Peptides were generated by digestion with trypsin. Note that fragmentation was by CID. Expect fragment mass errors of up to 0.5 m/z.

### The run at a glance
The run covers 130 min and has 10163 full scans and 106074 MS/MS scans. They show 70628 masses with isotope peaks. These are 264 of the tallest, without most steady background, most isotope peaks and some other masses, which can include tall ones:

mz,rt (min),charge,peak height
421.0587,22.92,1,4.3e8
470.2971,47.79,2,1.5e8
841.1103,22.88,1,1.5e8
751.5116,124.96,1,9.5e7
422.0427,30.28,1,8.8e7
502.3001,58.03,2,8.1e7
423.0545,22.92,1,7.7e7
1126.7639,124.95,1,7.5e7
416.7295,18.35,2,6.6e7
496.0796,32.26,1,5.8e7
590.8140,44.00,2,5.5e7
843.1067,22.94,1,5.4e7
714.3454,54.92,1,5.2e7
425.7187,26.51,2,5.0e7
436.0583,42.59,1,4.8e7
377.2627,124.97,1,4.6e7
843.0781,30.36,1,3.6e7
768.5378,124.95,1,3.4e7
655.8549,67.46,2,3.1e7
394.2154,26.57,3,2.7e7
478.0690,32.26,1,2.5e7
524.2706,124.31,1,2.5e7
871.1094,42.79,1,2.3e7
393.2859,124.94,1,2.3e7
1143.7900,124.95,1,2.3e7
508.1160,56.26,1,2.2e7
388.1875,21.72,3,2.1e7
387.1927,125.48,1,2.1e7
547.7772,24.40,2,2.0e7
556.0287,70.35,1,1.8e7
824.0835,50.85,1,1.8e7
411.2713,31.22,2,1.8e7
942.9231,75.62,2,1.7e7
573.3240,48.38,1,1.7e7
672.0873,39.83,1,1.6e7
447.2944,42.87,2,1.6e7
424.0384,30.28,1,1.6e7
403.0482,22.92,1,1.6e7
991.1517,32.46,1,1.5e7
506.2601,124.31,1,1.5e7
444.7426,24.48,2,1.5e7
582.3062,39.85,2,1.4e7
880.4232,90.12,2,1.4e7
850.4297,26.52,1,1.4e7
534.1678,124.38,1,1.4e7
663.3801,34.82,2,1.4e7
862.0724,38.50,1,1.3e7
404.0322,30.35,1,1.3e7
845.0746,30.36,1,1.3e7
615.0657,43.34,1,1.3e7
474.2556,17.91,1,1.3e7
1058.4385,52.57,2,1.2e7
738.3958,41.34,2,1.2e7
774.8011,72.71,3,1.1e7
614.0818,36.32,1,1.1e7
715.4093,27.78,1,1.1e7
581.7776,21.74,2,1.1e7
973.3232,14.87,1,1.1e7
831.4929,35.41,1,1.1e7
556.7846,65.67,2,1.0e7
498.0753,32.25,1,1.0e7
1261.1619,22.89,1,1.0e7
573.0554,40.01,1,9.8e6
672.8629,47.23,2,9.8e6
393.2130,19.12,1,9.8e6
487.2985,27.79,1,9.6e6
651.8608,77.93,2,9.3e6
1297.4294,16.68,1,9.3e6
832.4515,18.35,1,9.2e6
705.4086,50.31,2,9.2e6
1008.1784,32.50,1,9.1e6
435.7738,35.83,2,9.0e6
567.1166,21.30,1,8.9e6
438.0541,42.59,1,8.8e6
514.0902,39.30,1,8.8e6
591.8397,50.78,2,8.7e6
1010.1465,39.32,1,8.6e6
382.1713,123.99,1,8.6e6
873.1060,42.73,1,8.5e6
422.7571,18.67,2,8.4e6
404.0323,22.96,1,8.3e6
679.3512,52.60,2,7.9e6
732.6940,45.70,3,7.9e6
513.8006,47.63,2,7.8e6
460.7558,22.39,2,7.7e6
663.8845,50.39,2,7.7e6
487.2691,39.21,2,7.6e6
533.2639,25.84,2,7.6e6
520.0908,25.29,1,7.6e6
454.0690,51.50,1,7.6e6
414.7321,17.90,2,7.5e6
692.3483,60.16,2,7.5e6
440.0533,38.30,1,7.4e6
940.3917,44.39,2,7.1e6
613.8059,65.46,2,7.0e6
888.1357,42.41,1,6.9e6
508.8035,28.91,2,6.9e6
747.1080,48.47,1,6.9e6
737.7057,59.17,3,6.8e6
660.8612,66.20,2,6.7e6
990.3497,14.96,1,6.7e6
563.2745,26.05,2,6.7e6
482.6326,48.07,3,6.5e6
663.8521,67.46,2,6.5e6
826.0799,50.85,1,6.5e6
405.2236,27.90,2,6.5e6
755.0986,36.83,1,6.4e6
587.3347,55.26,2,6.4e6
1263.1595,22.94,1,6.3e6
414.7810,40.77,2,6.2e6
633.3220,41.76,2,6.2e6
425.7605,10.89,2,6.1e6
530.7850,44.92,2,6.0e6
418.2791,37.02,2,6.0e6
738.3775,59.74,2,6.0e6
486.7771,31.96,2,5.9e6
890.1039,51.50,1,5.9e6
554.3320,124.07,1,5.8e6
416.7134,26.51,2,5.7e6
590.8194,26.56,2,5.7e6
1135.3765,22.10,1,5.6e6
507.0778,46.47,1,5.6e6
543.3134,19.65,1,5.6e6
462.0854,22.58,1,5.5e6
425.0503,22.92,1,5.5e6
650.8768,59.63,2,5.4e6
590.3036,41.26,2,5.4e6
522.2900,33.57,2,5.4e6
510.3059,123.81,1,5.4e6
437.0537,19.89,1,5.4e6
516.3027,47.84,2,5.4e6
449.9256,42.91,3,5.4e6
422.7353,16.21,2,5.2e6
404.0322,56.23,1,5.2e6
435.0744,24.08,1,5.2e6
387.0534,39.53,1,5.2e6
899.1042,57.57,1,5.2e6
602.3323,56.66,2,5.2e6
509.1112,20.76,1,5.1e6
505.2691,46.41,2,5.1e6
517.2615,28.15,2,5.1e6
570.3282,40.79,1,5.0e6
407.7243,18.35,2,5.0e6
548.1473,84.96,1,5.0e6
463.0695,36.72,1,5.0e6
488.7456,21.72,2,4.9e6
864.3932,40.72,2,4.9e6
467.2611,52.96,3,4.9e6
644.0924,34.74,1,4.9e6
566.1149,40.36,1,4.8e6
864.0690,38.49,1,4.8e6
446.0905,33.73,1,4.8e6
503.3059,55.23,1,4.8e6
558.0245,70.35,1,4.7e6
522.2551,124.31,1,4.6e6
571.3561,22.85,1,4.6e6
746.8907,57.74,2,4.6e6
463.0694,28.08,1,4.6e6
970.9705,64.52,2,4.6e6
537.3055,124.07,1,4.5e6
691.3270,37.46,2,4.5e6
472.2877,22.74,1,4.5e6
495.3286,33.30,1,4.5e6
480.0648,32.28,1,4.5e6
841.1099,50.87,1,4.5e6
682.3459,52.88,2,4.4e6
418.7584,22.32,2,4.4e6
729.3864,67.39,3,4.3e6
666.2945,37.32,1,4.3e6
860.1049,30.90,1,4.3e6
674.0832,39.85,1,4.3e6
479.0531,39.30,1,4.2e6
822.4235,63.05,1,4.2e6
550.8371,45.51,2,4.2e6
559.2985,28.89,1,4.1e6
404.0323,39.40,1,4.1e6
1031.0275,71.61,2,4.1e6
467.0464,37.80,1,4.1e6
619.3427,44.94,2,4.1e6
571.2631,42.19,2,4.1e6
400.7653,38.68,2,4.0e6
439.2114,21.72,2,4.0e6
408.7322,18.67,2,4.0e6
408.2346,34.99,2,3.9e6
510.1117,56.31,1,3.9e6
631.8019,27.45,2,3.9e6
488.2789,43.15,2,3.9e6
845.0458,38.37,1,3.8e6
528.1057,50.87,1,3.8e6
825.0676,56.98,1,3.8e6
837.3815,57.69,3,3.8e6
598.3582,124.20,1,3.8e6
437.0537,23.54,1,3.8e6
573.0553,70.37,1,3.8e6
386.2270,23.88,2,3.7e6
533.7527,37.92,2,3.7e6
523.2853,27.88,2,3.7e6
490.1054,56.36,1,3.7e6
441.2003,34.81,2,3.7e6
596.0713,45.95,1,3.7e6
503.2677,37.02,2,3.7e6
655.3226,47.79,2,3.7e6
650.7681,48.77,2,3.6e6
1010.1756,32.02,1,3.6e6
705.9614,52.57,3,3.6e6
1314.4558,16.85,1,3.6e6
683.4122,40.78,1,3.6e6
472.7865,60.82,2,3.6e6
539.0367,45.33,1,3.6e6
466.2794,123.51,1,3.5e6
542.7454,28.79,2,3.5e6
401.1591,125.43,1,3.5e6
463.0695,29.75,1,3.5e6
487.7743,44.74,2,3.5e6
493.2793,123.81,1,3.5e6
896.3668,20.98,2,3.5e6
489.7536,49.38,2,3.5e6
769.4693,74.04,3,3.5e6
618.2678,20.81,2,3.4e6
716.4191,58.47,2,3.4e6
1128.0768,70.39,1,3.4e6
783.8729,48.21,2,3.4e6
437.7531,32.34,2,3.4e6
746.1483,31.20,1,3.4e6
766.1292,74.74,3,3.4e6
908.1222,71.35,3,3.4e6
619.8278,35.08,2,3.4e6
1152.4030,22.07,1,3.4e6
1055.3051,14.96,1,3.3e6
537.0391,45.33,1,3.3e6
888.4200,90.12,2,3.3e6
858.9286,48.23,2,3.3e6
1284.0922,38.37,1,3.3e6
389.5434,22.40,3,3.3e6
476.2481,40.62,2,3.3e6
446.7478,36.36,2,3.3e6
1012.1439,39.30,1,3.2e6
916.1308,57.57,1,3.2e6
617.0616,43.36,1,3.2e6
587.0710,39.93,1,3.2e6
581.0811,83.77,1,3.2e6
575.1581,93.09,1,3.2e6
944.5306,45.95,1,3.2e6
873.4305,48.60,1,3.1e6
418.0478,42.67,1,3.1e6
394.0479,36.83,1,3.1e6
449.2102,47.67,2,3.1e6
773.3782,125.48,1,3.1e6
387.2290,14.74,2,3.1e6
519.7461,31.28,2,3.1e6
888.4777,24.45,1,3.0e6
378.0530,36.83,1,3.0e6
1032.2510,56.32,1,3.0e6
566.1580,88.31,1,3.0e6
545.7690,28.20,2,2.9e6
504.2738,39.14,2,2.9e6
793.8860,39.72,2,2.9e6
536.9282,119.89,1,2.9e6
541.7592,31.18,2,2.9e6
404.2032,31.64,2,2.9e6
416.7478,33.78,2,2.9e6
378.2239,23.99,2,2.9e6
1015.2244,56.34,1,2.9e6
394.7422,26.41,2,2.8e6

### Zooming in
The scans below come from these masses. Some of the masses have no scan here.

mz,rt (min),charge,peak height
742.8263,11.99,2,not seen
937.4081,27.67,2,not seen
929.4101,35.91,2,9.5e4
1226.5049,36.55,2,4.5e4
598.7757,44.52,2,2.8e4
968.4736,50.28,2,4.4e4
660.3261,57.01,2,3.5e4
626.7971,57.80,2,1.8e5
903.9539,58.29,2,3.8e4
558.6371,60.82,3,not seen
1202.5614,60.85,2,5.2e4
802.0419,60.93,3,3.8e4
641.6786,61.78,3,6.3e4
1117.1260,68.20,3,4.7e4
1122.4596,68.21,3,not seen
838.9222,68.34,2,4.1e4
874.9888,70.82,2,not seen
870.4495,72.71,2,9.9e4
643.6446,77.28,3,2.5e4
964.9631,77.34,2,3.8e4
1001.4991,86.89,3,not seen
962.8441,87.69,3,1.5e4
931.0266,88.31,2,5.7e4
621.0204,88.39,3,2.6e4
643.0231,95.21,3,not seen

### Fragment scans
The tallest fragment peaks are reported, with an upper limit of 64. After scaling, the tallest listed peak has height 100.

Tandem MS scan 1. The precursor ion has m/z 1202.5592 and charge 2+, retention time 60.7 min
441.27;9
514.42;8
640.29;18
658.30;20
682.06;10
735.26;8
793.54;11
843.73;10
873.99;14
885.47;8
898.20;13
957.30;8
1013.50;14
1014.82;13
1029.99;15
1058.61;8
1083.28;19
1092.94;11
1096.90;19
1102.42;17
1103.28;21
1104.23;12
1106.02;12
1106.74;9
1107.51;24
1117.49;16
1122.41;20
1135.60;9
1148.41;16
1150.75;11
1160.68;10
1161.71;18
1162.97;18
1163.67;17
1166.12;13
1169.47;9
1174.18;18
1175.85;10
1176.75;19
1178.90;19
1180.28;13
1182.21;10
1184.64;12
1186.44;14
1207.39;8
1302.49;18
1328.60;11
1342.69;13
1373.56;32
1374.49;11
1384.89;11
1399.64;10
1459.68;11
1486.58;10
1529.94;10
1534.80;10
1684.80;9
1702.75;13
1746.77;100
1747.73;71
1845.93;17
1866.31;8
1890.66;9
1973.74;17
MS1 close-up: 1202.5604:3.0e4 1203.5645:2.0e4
Ions assigned:
mz,ion
514.42,y4
1302.49,y11
1373.56,y12
1486.58,y13
1746.77,y15
873.99,y15²⁺
1845.93,y16
658.30,b7
1890.66,b18
1169.47,y10-H2O
640.29,b7-H2O
1013.50,b10-H2O
1328.60,b13-H2O
1102.42,b11 or y20²⁺
1374.49,y12 13C
1747.73,y15 13C
What it could be:
1. VTGTAEVPYLADENADEDPELR | 90%

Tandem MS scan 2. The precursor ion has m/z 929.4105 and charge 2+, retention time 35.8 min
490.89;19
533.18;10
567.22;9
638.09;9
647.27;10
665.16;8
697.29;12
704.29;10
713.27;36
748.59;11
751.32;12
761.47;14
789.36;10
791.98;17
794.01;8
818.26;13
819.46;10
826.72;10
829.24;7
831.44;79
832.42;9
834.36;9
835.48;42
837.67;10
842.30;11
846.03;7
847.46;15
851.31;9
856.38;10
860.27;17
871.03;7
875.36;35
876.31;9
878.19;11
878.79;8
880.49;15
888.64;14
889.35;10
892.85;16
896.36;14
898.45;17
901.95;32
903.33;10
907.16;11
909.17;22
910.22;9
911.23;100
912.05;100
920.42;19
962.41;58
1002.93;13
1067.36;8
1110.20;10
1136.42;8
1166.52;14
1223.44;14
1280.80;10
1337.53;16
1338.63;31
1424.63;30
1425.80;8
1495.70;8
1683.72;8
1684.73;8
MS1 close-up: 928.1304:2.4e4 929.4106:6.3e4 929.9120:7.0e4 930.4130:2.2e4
Ions assigned:
mz,ion
533.18,y4
647.27,y5
704.29,y6
761.47,y7
818.26,y8
875.36,y9
962.41,y10
1166.52,y12
1223.44,y13
1337.53,y15
1424.63,y16
713.27,y16²⁺
1495.70,y17
748.59,y17²⁺
791.98,y18²⁺
835.48,y19²⁺
878.79,y20²⁺
896.36,b11
1683.72,b20
1136.42,b15-H2O
920.42,prec-H2O²⁺
876.31,y9 13C
1425.80,y16 13C
1684.73,b20 13C
What it could be:
1. TSSSASGGGGFSGGGGNNMLR | 99%

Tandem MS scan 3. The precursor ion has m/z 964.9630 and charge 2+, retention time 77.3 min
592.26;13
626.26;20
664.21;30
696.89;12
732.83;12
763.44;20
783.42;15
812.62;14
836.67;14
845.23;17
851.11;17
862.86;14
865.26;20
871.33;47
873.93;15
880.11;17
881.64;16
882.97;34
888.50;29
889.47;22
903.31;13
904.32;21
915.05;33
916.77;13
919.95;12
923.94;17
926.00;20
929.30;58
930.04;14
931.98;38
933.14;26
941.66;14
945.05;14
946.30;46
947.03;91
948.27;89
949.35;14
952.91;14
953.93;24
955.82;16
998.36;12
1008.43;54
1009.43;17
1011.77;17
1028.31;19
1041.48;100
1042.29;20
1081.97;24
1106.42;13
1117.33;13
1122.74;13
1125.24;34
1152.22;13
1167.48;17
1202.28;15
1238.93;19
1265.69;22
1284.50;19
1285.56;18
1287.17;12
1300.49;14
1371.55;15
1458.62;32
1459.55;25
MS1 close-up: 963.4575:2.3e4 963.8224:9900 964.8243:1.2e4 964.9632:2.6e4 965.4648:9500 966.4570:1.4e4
Ions assigned:
mz,ion
664.21,y5
763.44,y6
1008.43,y8
1284.50,y10
1371.55,y11
1458.62,y12
836.67,y14²⁺
880.11,y15²⁺
1265.69,b12
904.32,b9-NH3
955.82,prec-H2O²⁺
1009.43,y8 13C
1285.56,y10 13C
1459.55,y12 13C
What it could be:
1. IGSNVSSYINMVC[+57.0215]DTLR | 99%

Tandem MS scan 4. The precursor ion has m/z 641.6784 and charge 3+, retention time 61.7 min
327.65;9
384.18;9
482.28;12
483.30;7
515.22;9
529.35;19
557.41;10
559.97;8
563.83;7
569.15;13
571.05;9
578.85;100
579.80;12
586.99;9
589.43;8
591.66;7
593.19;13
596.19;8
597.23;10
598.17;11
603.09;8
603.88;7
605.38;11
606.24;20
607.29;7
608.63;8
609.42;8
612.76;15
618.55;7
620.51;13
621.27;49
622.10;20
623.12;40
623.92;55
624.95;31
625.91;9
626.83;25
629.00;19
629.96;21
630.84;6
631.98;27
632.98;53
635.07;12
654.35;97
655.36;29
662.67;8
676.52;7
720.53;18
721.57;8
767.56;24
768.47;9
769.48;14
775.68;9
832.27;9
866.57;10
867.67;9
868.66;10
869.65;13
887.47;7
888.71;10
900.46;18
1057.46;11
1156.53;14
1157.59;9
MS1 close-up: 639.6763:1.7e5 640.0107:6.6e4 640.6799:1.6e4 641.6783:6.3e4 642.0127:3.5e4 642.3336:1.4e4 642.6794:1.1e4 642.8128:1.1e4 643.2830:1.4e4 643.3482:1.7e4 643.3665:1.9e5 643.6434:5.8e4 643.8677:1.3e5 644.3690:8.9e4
Ions assigned:
mz,ion
557.41,y5
654.35,y6
767.56,y7
866.57,y8
515.22,y9²⁺
1057.46,b9
529.35,b9²⁺
1156.53,b10
578.85,b10²⁺
655.36,y6 13C
768.47,y7 13C
1157.59,b10 13C
What it could be:
1. HEDVENIGYVIPTPVIK | 99%

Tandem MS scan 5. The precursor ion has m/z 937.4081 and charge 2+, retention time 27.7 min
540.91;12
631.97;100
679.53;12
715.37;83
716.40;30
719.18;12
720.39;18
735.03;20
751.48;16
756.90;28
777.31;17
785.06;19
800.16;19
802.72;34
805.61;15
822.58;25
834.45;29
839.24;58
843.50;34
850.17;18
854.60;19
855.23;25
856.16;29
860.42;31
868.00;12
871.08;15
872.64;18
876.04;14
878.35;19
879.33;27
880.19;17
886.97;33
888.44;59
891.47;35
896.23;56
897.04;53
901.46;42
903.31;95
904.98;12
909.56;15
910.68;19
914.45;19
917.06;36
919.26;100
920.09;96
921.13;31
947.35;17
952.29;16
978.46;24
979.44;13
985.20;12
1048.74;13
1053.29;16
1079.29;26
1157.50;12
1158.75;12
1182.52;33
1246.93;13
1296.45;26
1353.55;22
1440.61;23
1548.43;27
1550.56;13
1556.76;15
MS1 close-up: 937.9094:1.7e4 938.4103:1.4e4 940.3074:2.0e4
Compared with scan 2, this peptide measures about 16.00 Da heavier. The peaks in common include scan 2's b11. Shifted by that mass: that scan's y6 to 720.39, y7 to 777.31, y8 to 834.45, y9 to 891.47, y10 to 978.46.
Ions assigned:
mz,ion
720.39,y6
777.31,y7
834.45,y8
891.47,y9
978.46,y10
1182.52,y12
1296.45,y14
1353.55,y15
1440.61,y16
800.16,y18²⁺
843.50,y19²⁺
886.97,y20²⁺
896.23,b11
878.35,b11-H2O
1079.29,b14-H2O
979.44,y10 13C
What it could be:
1. TSSSASGGGGFSGGGGNNM[+15.9949]LR | 99%

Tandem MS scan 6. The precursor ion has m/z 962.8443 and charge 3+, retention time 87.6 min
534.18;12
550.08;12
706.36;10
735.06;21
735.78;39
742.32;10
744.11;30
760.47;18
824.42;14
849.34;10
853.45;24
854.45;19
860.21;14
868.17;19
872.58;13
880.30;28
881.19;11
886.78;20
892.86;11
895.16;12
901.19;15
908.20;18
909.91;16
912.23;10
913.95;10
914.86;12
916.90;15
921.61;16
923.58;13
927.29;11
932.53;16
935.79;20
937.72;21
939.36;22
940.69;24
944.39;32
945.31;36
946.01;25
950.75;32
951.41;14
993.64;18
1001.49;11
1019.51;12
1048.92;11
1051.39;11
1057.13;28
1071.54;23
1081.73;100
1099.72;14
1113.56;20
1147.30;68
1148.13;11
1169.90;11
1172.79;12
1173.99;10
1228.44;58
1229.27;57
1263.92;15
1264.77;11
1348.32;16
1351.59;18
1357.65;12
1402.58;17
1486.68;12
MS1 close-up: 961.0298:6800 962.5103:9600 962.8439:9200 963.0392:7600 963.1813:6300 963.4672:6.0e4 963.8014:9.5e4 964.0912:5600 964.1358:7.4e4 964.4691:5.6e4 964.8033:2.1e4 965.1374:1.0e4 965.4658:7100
Ions assigned:
mz,ion
945.31,y18²⁺
1001.49,y19²⁺
735.06,y21³⁺
946.01,b19²⁺
1099.72,b22²⁺
What it could be:
1. IFPAGVVSLLSLVM[+15.9949]VGGYAHGIMRSSHA via the M+1 peak | 30%
2. IFPAGVVSLLSLVMVGGYAHGIM[+15.9949]RSSHA via the M+1 peak | 25%

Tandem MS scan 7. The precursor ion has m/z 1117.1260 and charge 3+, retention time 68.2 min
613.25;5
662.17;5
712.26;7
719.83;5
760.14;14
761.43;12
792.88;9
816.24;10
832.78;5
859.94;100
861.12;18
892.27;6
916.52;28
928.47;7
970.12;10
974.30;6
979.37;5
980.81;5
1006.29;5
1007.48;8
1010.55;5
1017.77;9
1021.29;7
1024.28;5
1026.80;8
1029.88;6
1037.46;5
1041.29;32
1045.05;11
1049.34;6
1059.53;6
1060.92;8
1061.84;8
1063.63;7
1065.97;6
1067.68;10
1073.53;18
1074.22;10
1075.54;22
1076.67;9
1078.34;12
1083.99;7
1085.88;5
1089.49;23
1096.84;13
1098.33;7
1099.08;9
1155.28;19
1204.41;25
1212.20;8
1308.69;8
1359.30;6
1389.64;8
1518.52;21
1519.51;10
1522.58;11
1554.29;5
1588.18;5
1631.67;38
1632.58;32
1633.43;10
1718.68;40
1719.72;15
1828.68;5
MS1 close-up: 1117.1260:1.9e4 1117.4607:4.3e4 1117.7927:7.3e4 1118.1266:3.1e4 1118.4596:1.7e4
Ions assigned:
mz,ion
761.43,y9
892.27,y10
1007.48,y11
1522.58,y16
1718.68,y18
859.94,y18²⁺
916.52,y19²⁺
980.81,y20²⁺
1045.05,y21²⁺
1073.53,y22²⁺
1155.28,y23²⁺
1041.29,b8
1518.52,b12
760.14,b12²⁺
1631.67,b13
816.24,b13²⁺
1359.30,b24²⁺
1089.49,y12-NH3
1519.51,b12 13C
1632.58,b13 13C
1719.72,y18 13C
What it could be:
1. [+42.0106]-MEDEEHEVYGQEIPVDGEDVDMGAGGDDAAK | 90%

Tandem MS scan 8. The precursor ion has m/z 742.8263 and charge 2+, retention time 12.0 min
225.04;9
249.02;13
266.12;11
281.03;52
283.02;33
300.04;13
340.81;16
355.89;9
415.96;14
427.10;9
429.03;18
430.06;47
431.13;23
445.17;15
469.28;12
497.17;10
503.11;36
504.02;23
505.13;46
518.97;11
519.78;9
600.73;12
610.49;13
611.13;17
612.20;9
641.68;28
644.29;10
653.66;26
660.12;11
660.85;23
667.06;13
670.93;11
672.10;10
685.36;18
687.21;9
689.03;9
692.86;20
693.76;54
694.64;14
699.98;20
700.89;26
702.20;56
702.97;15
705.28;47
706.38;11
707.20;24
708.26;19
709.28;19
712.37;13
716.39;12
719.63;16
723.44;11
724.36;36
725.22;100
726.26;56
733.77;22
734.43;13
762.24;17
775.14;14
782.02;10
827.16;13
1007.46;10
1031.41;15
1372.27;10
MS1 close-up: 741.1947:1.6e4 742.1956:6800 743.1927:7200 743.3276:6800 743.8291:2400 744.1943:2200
Ions assigned:
mz,ion
705.28,y7
1007.46,y10
641.68,y13²⁺
687.21,y7-H2O
762.24,b8-H2O
733.77,prec-H2O²⁺
706.38,y7 13C
What it could be:
1. TTSSTNSTPDSSGSR | 60%

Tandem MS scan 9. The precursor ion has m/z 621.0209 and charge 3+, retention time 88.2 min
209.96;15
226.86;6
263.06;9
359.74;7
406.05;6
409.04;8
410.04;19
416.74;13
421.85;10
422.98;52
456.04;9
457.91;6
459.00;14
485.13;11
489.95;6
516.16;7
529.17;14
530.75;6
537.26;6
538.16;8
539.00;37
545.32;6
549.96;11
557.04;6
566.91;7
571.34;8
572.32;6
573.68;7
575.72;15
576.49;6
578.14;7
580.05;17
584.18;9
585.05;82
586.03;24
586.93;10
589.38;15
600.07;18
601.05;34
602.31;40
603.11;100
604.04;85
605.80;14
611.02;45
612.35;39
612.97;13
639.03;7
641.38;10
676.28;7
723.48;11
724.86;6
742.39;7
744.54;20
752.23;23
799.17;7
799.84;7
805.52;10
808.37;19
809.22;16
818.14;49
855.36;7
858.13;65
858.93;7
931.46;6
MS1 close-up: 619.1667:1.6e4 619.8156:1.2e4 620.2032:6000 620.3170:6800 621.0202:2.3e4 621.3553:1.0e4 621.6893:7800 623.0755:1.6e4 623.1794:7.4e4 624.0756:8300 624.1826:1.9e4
Ions assigned:
mz,ion
676.28,y6
575.72,y10²⁺
611.02,y11²⁺
744.54,y14²⁺
818.14,y15²⁺
641.38,b6
723.48,b13²⁺
752.23,b14²⁺
808.37,b15²⁺
858.13,b16²⁺
456.04,b9-H2O²⁺
529.17,y5 or b10²⁺
What it could be:
1. ILFPGIASEEQFLGLVK | 99%

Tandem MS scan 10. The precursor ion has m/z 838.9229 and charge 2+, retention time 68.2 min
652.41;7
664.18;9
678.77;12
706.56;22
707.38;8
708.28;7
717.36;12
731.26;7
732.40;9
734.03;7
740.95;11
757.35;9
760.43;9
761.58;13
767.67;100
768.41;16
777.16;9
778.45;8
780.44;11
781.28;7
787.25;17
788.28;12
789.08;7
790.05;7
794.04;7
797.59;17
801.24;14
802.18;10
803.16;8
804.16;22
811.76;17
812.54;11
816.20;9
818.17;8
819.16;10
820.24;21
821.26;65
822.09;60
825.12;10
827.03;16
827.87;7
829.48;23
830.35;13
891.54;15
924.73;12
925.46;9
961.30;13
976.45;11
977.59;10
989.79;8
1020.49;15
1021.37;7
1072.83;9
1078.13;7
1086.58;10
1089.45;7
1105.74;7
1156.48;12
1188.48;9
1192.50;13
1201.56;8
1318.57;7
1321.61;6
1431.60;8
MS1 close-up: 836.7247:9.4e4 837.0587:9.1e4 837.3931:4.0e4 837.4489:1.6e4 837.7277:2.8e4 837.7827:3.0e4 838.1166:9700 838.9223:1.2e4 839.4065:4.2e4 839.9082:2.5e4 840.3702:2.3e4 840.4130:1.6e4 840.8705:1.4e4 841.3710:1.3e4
Ions assigned:
mz,ion
829.48,y7
1105.74,y9
1192.50,y10
717.36,y12²⁺
1318.57,b11
1431.60,b12
1086.58,b9-H2O
1201.56,b10-H2O
976.45,b8 or y8
What it could be:
1. GWQLSEFQQDVIAR | 90%

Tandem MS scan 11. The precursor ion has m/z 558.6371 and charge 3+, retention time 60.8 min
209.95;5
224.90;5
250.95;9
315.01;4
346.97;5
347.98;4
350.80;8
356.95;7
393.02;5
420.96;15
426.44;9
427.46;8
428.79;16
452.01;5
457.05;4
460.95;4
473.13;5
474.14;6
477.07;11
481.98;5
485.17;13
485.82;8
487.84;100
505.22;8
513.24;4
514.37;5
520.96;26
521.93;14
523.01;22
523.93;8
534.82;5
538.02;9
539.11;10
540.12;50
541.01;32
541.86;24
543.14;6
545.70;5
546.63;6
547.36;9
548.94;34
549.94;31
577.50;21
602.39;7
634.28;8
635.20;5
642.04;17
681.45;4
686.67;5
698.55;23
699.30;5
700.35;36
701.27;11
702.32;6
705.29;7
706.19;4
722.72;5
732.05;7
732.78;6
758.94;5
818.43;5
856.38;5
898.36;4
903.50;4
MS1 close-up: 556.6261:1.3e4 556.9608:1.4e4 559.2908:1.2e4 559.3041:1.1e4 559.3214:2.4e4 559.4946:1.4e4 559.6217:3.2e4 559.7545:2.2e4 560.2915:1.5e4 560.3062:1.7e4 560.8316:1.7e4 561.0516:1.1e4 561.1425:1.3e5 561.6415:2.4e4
Ions assigned:
mz,ion
700.35,y7
350.80,y7²⁺
856.38,y8
428.79,y8²⁺
485.17,y9²⁺
520.96,y10²⁺
577.50,y11²⁺
642.04,y12²⁺
698.55,y13²⁺
634.28,b5
705.29,b6
818.43,b7
487.84,b8²⁺
250.95,a2
701.27,y7 13C
What it could be:
1. DYLELALRPVQSGGR | 99%

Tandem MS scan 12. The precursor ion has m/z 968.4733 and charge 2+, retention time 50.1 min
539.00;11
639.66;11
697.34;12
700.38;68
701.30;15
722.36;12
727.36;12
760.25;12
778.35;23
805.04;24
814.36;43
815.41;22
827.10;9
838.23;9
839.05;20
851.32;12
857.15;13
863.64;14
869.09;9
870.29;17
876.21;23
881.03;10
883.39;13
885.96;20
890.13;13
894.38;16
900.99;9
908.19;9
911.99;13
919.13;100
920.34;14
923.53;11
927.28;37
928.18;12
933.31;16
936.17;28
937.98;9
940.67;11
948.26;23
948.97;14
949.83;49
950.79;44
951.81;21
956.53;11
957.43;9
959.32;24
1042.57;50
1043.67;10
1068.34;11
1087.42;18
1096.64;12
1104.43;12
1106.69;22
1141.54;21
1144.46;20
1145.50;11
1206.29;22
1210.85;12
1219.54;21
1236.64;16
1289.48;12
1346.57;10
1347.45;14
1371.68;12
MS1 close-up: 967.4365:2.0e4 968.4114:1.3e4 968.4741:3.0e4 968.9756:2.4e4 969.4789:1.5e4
Ions assigned:
mz,ion
700.38,y8
814.36,y9
927.28,y10
1042.57,y11
1141.54,y12
1371.68,y14
894.38,b8
1236.64,b11
778.35,b7-NH3
1104.43,b10-H2O
1219.54,b11-NH3
701.30,y8 13C
815.41,y9 13C
928.18,y10 13C
1043.67,y11 13C
What it could be:
1. SVTYNTEVDLNPAGAAGTR | 90%

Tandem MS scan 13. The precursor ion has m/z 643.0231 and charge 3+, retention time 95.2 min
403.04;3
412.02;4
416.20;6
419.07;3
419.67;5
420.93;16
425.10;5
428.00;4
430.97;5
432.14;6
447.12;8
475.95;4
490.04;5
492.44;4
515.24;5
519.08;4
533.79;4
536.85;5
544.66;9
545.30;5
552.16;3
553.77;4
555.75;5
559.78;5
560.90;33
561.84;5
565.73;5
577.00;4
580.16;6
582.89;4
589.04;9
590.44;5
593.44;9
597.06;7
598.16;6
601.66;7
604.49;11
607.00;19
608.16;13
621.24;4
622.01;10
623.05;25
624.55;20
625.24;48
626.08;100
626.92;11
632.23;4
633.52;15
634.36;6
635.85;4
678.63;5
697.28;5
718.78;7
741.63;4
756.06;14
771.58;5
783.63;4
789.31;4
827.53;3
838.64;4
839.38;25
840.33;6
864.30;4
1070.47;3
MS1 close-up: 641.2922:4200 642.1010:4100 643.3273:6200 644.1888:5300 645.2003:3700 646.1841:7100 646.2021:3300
Ions assigned:
mz,ion
416.20,y3
515.24,y4
741.63,y6
838.64,y7
604.49,b5
544.66,b9²⁺
593.44,b10²⁺
756.06,b13²⁺
What it could be:
1. DMLMLENQLPLLVLQR via the M+1 peak | 80%

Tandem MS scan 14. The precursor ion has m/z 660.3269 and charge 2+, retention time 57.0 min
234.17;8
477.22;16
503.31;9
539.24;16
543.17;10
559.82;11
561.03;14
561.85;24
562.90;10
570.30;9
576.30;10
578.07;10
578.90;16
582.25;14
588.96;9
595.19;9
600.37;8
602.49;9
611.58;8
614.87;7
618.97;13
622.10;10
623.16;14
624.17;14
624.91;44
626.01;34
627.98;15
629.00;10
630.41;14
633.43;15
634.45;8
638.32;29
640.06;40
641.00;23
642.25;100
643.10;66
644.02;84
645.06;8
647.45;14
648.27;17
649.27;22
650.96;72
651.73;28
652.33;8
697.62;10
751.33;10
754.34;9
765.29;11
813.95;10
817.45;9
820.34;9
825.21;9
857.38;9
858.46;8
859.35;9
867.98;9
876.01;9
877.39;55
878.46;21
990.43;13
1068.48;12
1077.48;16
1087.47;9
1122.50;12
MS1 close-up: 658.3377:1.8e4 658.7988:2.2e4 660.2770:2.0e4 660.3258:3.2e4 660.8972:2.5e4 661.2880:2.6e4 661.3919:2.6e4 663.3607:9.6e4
Ions assigned:
mz,ion
234.17,y2
477.22,y4
576.30,y5
820.34,y7
877.39,y8
990.43,y9
1077.48,y10
539.24,y10²⁺
859.35,y8-H2O
1068.48,b10-H2O
650.96,prec-H2O²⁺
878.46,y8 13C
What it could be:
1. ELSIGDEVGWSK | 99%

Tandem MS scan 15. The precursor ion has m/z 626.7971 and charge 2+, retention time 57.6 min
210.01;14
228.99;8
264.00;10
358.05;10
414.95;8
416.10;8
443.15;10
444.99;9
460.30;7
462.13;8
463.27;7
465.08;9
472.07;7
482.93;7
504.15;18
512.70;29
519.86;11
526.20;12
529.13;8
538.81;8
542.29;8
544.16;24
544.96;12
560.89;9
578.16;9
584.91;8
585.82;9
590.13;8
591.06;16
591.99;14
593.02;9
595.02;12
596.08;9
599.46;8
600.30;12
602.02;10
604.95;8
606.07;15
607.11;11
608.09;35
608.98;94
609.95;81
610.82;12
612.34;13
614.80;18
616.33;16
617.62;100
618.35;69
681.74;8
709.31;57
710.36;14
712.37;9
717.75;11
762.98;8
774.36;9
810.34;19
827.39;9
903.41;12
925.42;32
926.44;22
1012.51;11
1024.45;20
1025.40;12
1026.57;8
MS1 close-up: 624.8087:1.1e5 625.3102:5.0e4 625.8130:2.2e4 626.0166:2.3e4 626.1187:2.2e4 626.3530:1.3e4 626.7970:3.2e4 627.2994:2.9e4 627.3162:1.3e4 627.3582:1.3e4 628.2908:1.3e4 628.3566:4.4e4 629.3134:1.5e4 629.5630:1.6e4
Ions assigned:
mz,ion
465.08,y4
612.34,y5
709.31,y6
810.34,y7
925.42,y8
1024.45,y9
512.70,y9²⁺
228.99,b2
443.15,b4
544.16,b5
526.20,b5-H2O
827.39,b8-H2O
617.62,prec-H2O²⁺
710.36,y6 13C
926.44,y8 13C
1025.40,y9 13C
What it could be:
1. IDVDTPFGNM[+15.9949]K | 99%

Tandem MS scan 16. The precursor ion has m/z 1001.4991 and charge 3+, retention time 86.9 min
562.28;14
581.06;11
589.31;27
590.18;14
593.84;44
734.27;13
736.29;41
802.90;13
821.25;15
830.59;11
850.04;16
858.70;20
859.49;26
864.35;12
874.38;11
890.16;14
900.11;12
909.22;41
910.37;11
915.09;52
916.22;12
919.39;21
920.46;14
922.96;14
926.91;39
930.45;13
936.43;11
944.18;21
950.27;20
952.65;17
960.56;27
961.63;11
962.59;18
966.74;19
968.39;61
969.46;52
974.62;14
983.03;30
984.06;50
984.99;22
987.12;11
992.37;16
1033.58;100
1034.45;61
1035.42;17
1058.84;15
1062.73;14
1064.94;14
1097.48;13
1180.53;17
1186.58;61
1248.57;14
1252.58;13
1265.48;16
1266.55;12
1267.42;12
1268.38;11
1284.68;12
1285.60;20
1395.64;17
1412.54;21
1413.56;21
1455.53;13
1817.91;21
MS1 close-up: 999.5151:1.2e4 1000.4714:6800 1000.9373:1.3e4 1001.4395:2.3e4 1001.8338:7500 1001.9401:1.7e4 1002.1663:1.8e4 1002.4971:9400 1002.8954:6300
Ions assigned:
mz,ion
589.31,y5
874.38,y8
1186.58,y11
593.84,y11²⁺
1285.60,y12
968.39,y18²⁺
1062.73,y20²⁺
562.28,b6
1180.53,b12
859.49,b17²⁺
909.22,b18²⁺
1064.94,b21²⁺
900.11,b18-H2O²⁺
590.18,y5 13C
What it could be:
1. FGQSAAFVASTLMEYGGVPQSSTPESLLK | 90%

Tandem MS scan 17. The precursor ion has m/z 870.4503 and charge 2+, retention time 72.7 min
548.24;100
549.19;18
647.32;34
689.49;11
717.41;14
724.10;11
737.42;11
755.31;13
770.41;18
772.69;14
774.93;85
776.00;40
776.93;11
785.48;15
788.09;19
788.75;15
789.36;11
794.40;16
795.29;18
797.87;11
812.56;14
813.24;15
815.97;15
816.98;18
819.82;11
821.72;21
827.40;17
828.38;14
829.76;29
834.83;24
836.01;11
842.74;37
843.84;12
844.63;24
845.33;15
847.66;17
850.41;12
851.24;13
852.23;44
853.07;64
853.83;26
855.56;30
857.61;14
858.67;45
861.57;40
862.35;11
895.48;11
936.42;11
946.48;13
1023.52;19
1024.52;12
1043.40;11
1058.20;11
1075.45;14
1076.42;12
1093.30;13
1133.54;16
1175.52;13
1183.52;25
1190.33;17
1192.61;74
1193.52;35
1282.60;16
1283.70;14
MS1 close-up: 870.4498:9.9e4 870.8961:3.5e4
Ions assigned:
mz,ion
548.24,y4
647.32,y5
794.40,y6
895.48,y7
1023.52,y9
1183.52,y10
1282.60,y11
717.41,b6
845.33,b8
946.48,b9
1192.61,b11
827.40,b8-H2O
1075.45,b10-H2O
1175.52,b11-NH3
861.57,prec-H2O²⁺
549.19,y4 13C
1024.52,y9 13C
1193.52,b11 13C
1283.70,y11 13C
What it could be:
1. NPFVVC[+57.0215]GATFVPIYR | 99%

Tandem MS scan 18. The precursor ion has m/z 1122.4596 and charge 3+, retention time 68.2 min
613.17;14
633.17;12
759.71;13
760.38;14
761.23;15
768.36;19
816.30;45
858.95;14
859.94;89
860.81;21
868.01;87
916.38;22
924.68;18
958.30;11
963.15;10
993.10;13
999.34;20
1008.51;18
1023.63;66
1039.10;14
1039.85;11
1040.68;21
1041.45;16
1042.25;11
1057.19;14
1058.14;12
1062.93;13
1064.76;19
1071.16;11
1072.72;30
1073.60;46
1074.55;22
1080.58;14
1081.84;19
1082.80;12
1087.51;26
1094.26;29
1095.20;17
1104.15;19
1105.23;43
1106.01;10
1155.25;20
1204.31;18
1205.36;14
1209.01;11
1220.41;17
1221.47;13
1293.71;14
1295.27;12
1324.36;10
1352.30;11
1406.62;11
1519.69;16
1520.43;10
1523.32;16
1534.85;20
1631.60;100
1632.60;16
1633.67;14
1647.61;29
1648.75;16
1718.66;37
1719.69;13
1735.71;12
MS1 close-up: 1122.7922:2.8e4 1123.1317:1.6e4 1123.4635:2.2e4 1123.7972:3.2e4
Compared with scan 7, the neutral mass is about 16.00 Da heavier. Shared peaks include that scan's y9, y18, y18²⁺, y19²⁺, y22²⁺ and y23²⁺. Shifted by that mass: that scan's b8 to 1057.19, b13 to 1647.61.
Ions assigned:
mz,ion
633.17,y7
761.23,y9
1718.66,y18
859.94,y18²⁺
916.38,y19²⁺
1073.60,y22²⁺
1155.25,y23²⁺
958.30,b7
1057.19,b8
1220.41,b9
1647.61,b13
1008.51,b17²⁺
1058.14,b8 13C
1648.75,b13 13C
1719.69,y18 13C
What it could be:
1. [+42.0106]-M[+15.9949]EDEEHEVYGQEIPVDGEDVDMGAGGDDAAK | 80%
2. [+42.0106]-MEDEEHEVYGQEIPVDGEDVDM[+15.9949]GAGGDDAAK | 5%

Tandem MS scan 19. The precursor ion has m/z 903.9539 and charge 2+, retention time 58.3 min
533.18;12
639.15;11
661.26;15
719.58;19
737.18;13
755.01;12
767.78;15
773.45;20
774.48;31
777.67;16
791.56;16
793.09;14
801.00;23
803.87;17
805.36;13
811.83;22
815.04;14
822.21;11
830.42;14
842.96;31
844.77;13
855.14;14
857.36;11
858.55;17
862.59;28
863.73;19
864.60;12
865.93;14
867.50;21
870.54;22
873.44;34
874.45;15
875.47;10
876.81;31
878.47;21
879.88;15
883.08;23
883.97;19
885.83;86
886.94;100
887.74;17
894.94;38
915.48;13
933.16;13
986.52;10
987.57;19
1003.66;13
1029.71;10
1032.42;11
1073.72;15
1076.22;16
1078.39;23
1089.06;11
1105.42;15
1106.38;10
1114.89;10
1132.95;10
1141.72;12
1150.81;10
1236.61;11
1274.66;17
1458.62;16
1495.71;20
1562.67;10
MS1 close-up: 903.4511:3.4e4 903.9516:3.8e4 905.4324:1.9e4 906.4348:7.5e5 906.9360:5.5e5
Ions assigned:
mz,ion
533.18,y5
661.26,y6
774.48,y7
873.44,y8
986.52,y9
1236.61,y11
1495.71,y14
933.16,b8
1032.42,b9
1562.67,b14
639.15,b6-H2O
915.48,b8-H2O
1458.62,b13-NH3
874.45,y8 13C
What it could be:
1. FYSGDSYIVLQTTSPK via the M+1 peak | 99%

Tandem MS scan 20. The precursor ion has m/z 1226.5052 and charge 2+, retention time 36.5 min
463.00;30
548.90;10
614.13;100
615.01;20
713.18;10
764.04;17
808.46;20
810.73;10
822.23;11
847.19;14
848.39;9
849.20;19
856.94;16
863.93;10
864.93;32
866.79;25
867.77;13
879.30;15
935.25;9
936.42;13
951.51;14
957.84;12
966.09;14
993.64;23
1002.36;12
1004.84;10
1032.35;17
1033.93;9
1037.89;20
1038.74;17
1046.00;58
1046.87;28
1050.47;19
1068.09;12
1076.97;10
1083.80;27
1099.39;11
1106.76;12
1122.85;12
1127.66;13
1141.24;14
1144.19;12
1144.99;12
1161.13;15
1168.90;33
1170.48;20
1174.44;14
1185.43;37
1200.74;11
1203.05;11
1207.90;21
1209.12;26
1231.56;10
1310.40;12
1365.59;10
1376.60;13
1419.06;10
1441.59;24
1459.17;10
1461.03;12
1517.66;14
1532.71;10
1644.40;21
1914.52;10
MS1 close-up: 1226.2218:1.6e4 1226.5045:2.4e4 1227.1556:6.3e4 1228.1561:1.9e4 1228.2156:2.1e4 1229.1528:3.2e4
Ions assigned:
mz,ion
808.46,y9
993.64,y11
1050.47,y12
1002.36,y25²⁺
1141.24,y28²⁺
1032.35,y12-H2O
879.30,b12-H2O
936.42,y10 or b13-H2O
1441.59,y17 or b20-H2O
What it could be:
1. GGGGGYGGGGGYGGGGGGYGGQGGGGYGGQR | 90%

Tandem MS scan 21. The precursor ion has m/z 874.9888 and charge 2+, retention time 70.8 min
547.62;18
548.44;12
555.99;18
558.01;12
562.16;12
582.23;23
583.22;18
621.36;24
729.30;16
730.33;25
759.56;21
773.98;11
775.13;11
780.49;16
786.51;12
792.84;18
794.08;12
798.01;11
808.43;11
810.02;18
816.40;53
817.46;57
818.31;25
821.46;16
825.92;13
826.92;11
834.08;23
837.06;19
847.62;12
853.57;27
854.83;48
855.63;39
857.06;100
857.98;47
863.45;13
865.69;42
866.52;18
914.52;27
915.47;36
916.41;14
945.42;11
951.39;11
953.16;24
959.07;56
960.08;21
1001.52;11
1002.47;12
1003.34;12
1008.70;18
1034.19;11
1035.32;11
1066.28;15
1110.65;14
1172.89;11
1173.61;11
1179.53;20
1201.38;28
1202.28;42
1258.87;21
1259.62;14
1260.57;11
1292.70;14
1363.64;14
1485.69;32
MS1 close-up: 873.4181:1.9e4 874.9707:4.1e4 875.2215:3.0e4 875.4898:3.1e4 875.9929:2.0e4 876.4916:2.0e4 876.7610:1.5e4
Ions assigned: no ion series assigned
What it could be: unidentified

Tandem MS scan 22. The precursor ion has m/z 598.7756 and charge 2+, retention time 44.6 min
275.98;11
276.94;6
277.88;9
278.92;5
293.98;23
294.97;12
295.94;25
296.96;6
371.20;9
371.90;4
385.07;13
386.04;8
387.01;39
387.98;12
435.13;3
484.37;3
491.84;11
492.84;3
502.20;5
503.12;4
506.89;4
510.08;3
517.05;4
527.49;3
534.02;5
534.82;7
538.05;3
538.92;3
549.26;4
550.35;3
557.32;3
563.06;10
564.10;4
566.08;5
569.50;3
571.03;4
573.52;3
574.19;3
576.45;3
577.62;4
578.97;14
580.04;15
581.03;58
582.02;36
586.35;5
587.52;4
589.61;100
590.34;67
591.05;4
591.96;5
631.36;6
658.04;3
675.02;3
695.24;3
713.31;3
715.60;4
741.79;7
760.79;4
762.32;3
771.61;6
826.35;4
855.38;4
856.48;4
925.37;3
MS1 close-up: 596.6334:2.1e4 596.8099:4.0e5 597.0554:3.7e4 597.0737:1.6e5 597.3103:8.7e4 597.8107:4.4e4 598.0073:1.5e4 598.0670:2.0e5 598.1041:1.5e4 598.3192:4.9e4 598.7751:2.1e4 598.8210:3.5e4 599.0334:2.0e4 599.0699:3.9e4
Ions assigned:
mz,ion
371.20,y3
502.20,y4
631.36,y5
762.32,y6
925.37,y7
435.13,b4
566.08,b5
695.24,b6
826.35,b7
589.61,prec-H2O²⁺
What it could be:
1. AAEYMEMPVR | 80%

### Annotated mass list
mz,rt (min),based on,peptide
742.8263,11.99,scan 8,TTSSTNSTPDSSGSR (uncertain)
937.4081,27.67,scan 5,TSSSASGGGGFSGGGGNNM[+15.9949]LR
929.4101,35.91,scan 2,TSSSASGGGGFSGGGGNNMLR
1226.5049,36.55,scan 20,GGGGGYGGGGGYGGGGGGYGGQGGGGYGGQR
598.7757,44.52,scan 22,AAEYMEMPVR (uncertain)
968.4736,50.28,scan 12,SVTYNTEVDLNPAGAAGTR
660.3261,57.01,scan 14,ELSIGDEVGWSK
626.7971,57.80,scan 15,IDVDTPFGNM[+15.9949]K
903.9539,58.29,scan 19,FYSGDSYIVLQTTSPK via the M+1 peak
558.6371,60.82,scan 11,DYLELALRPVQSGGR
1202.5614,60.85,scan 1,VTGTAEVPYLADENADEDPELR
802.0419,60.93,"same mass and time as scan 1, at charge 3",VTGTAEVPYLADENADEDPELR
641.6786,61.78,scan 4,HEDVENIGYVIPTPVIK
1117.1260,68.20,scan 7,[+42.0106]-MEDEEHEVYGQEIPVDGEDVDMGAGGDDAAK
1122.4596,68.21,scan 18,[+42.0106]-M[+15.9949]EDEEHEVYGQEIPVDGEDVDMGAGGDDAAK (site uncertain)
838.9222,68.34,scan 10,GWQLSEFQQDVIAR
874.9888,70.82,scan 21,unassigned
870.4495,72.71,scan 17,NPFVVC[+57.0215]GATFVPIYR
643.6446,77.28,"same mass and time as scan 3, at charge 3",IGSNVSSYINMVC[+57.0215]DTLR
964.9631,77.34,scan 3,IGSNVSSYINMVC[+57.0215]DTLR
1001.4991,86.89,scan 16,FGQSAAFVASTLMEYGGVPQSSTPESLLK
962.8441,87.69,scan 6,IFPAGVVSLLSLVM[+15.9949]VGGYAHGIMRSSHA via the M+1 peak (only a guess)
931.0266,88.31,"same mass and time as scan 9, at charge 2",ILFPGIASEEQFLGLVK
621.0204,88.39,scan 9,ILFPGIASEEQFLGLVK
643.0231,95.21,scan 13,DMLMLENQLPLLVLQR via the M+1 peak (uncertain)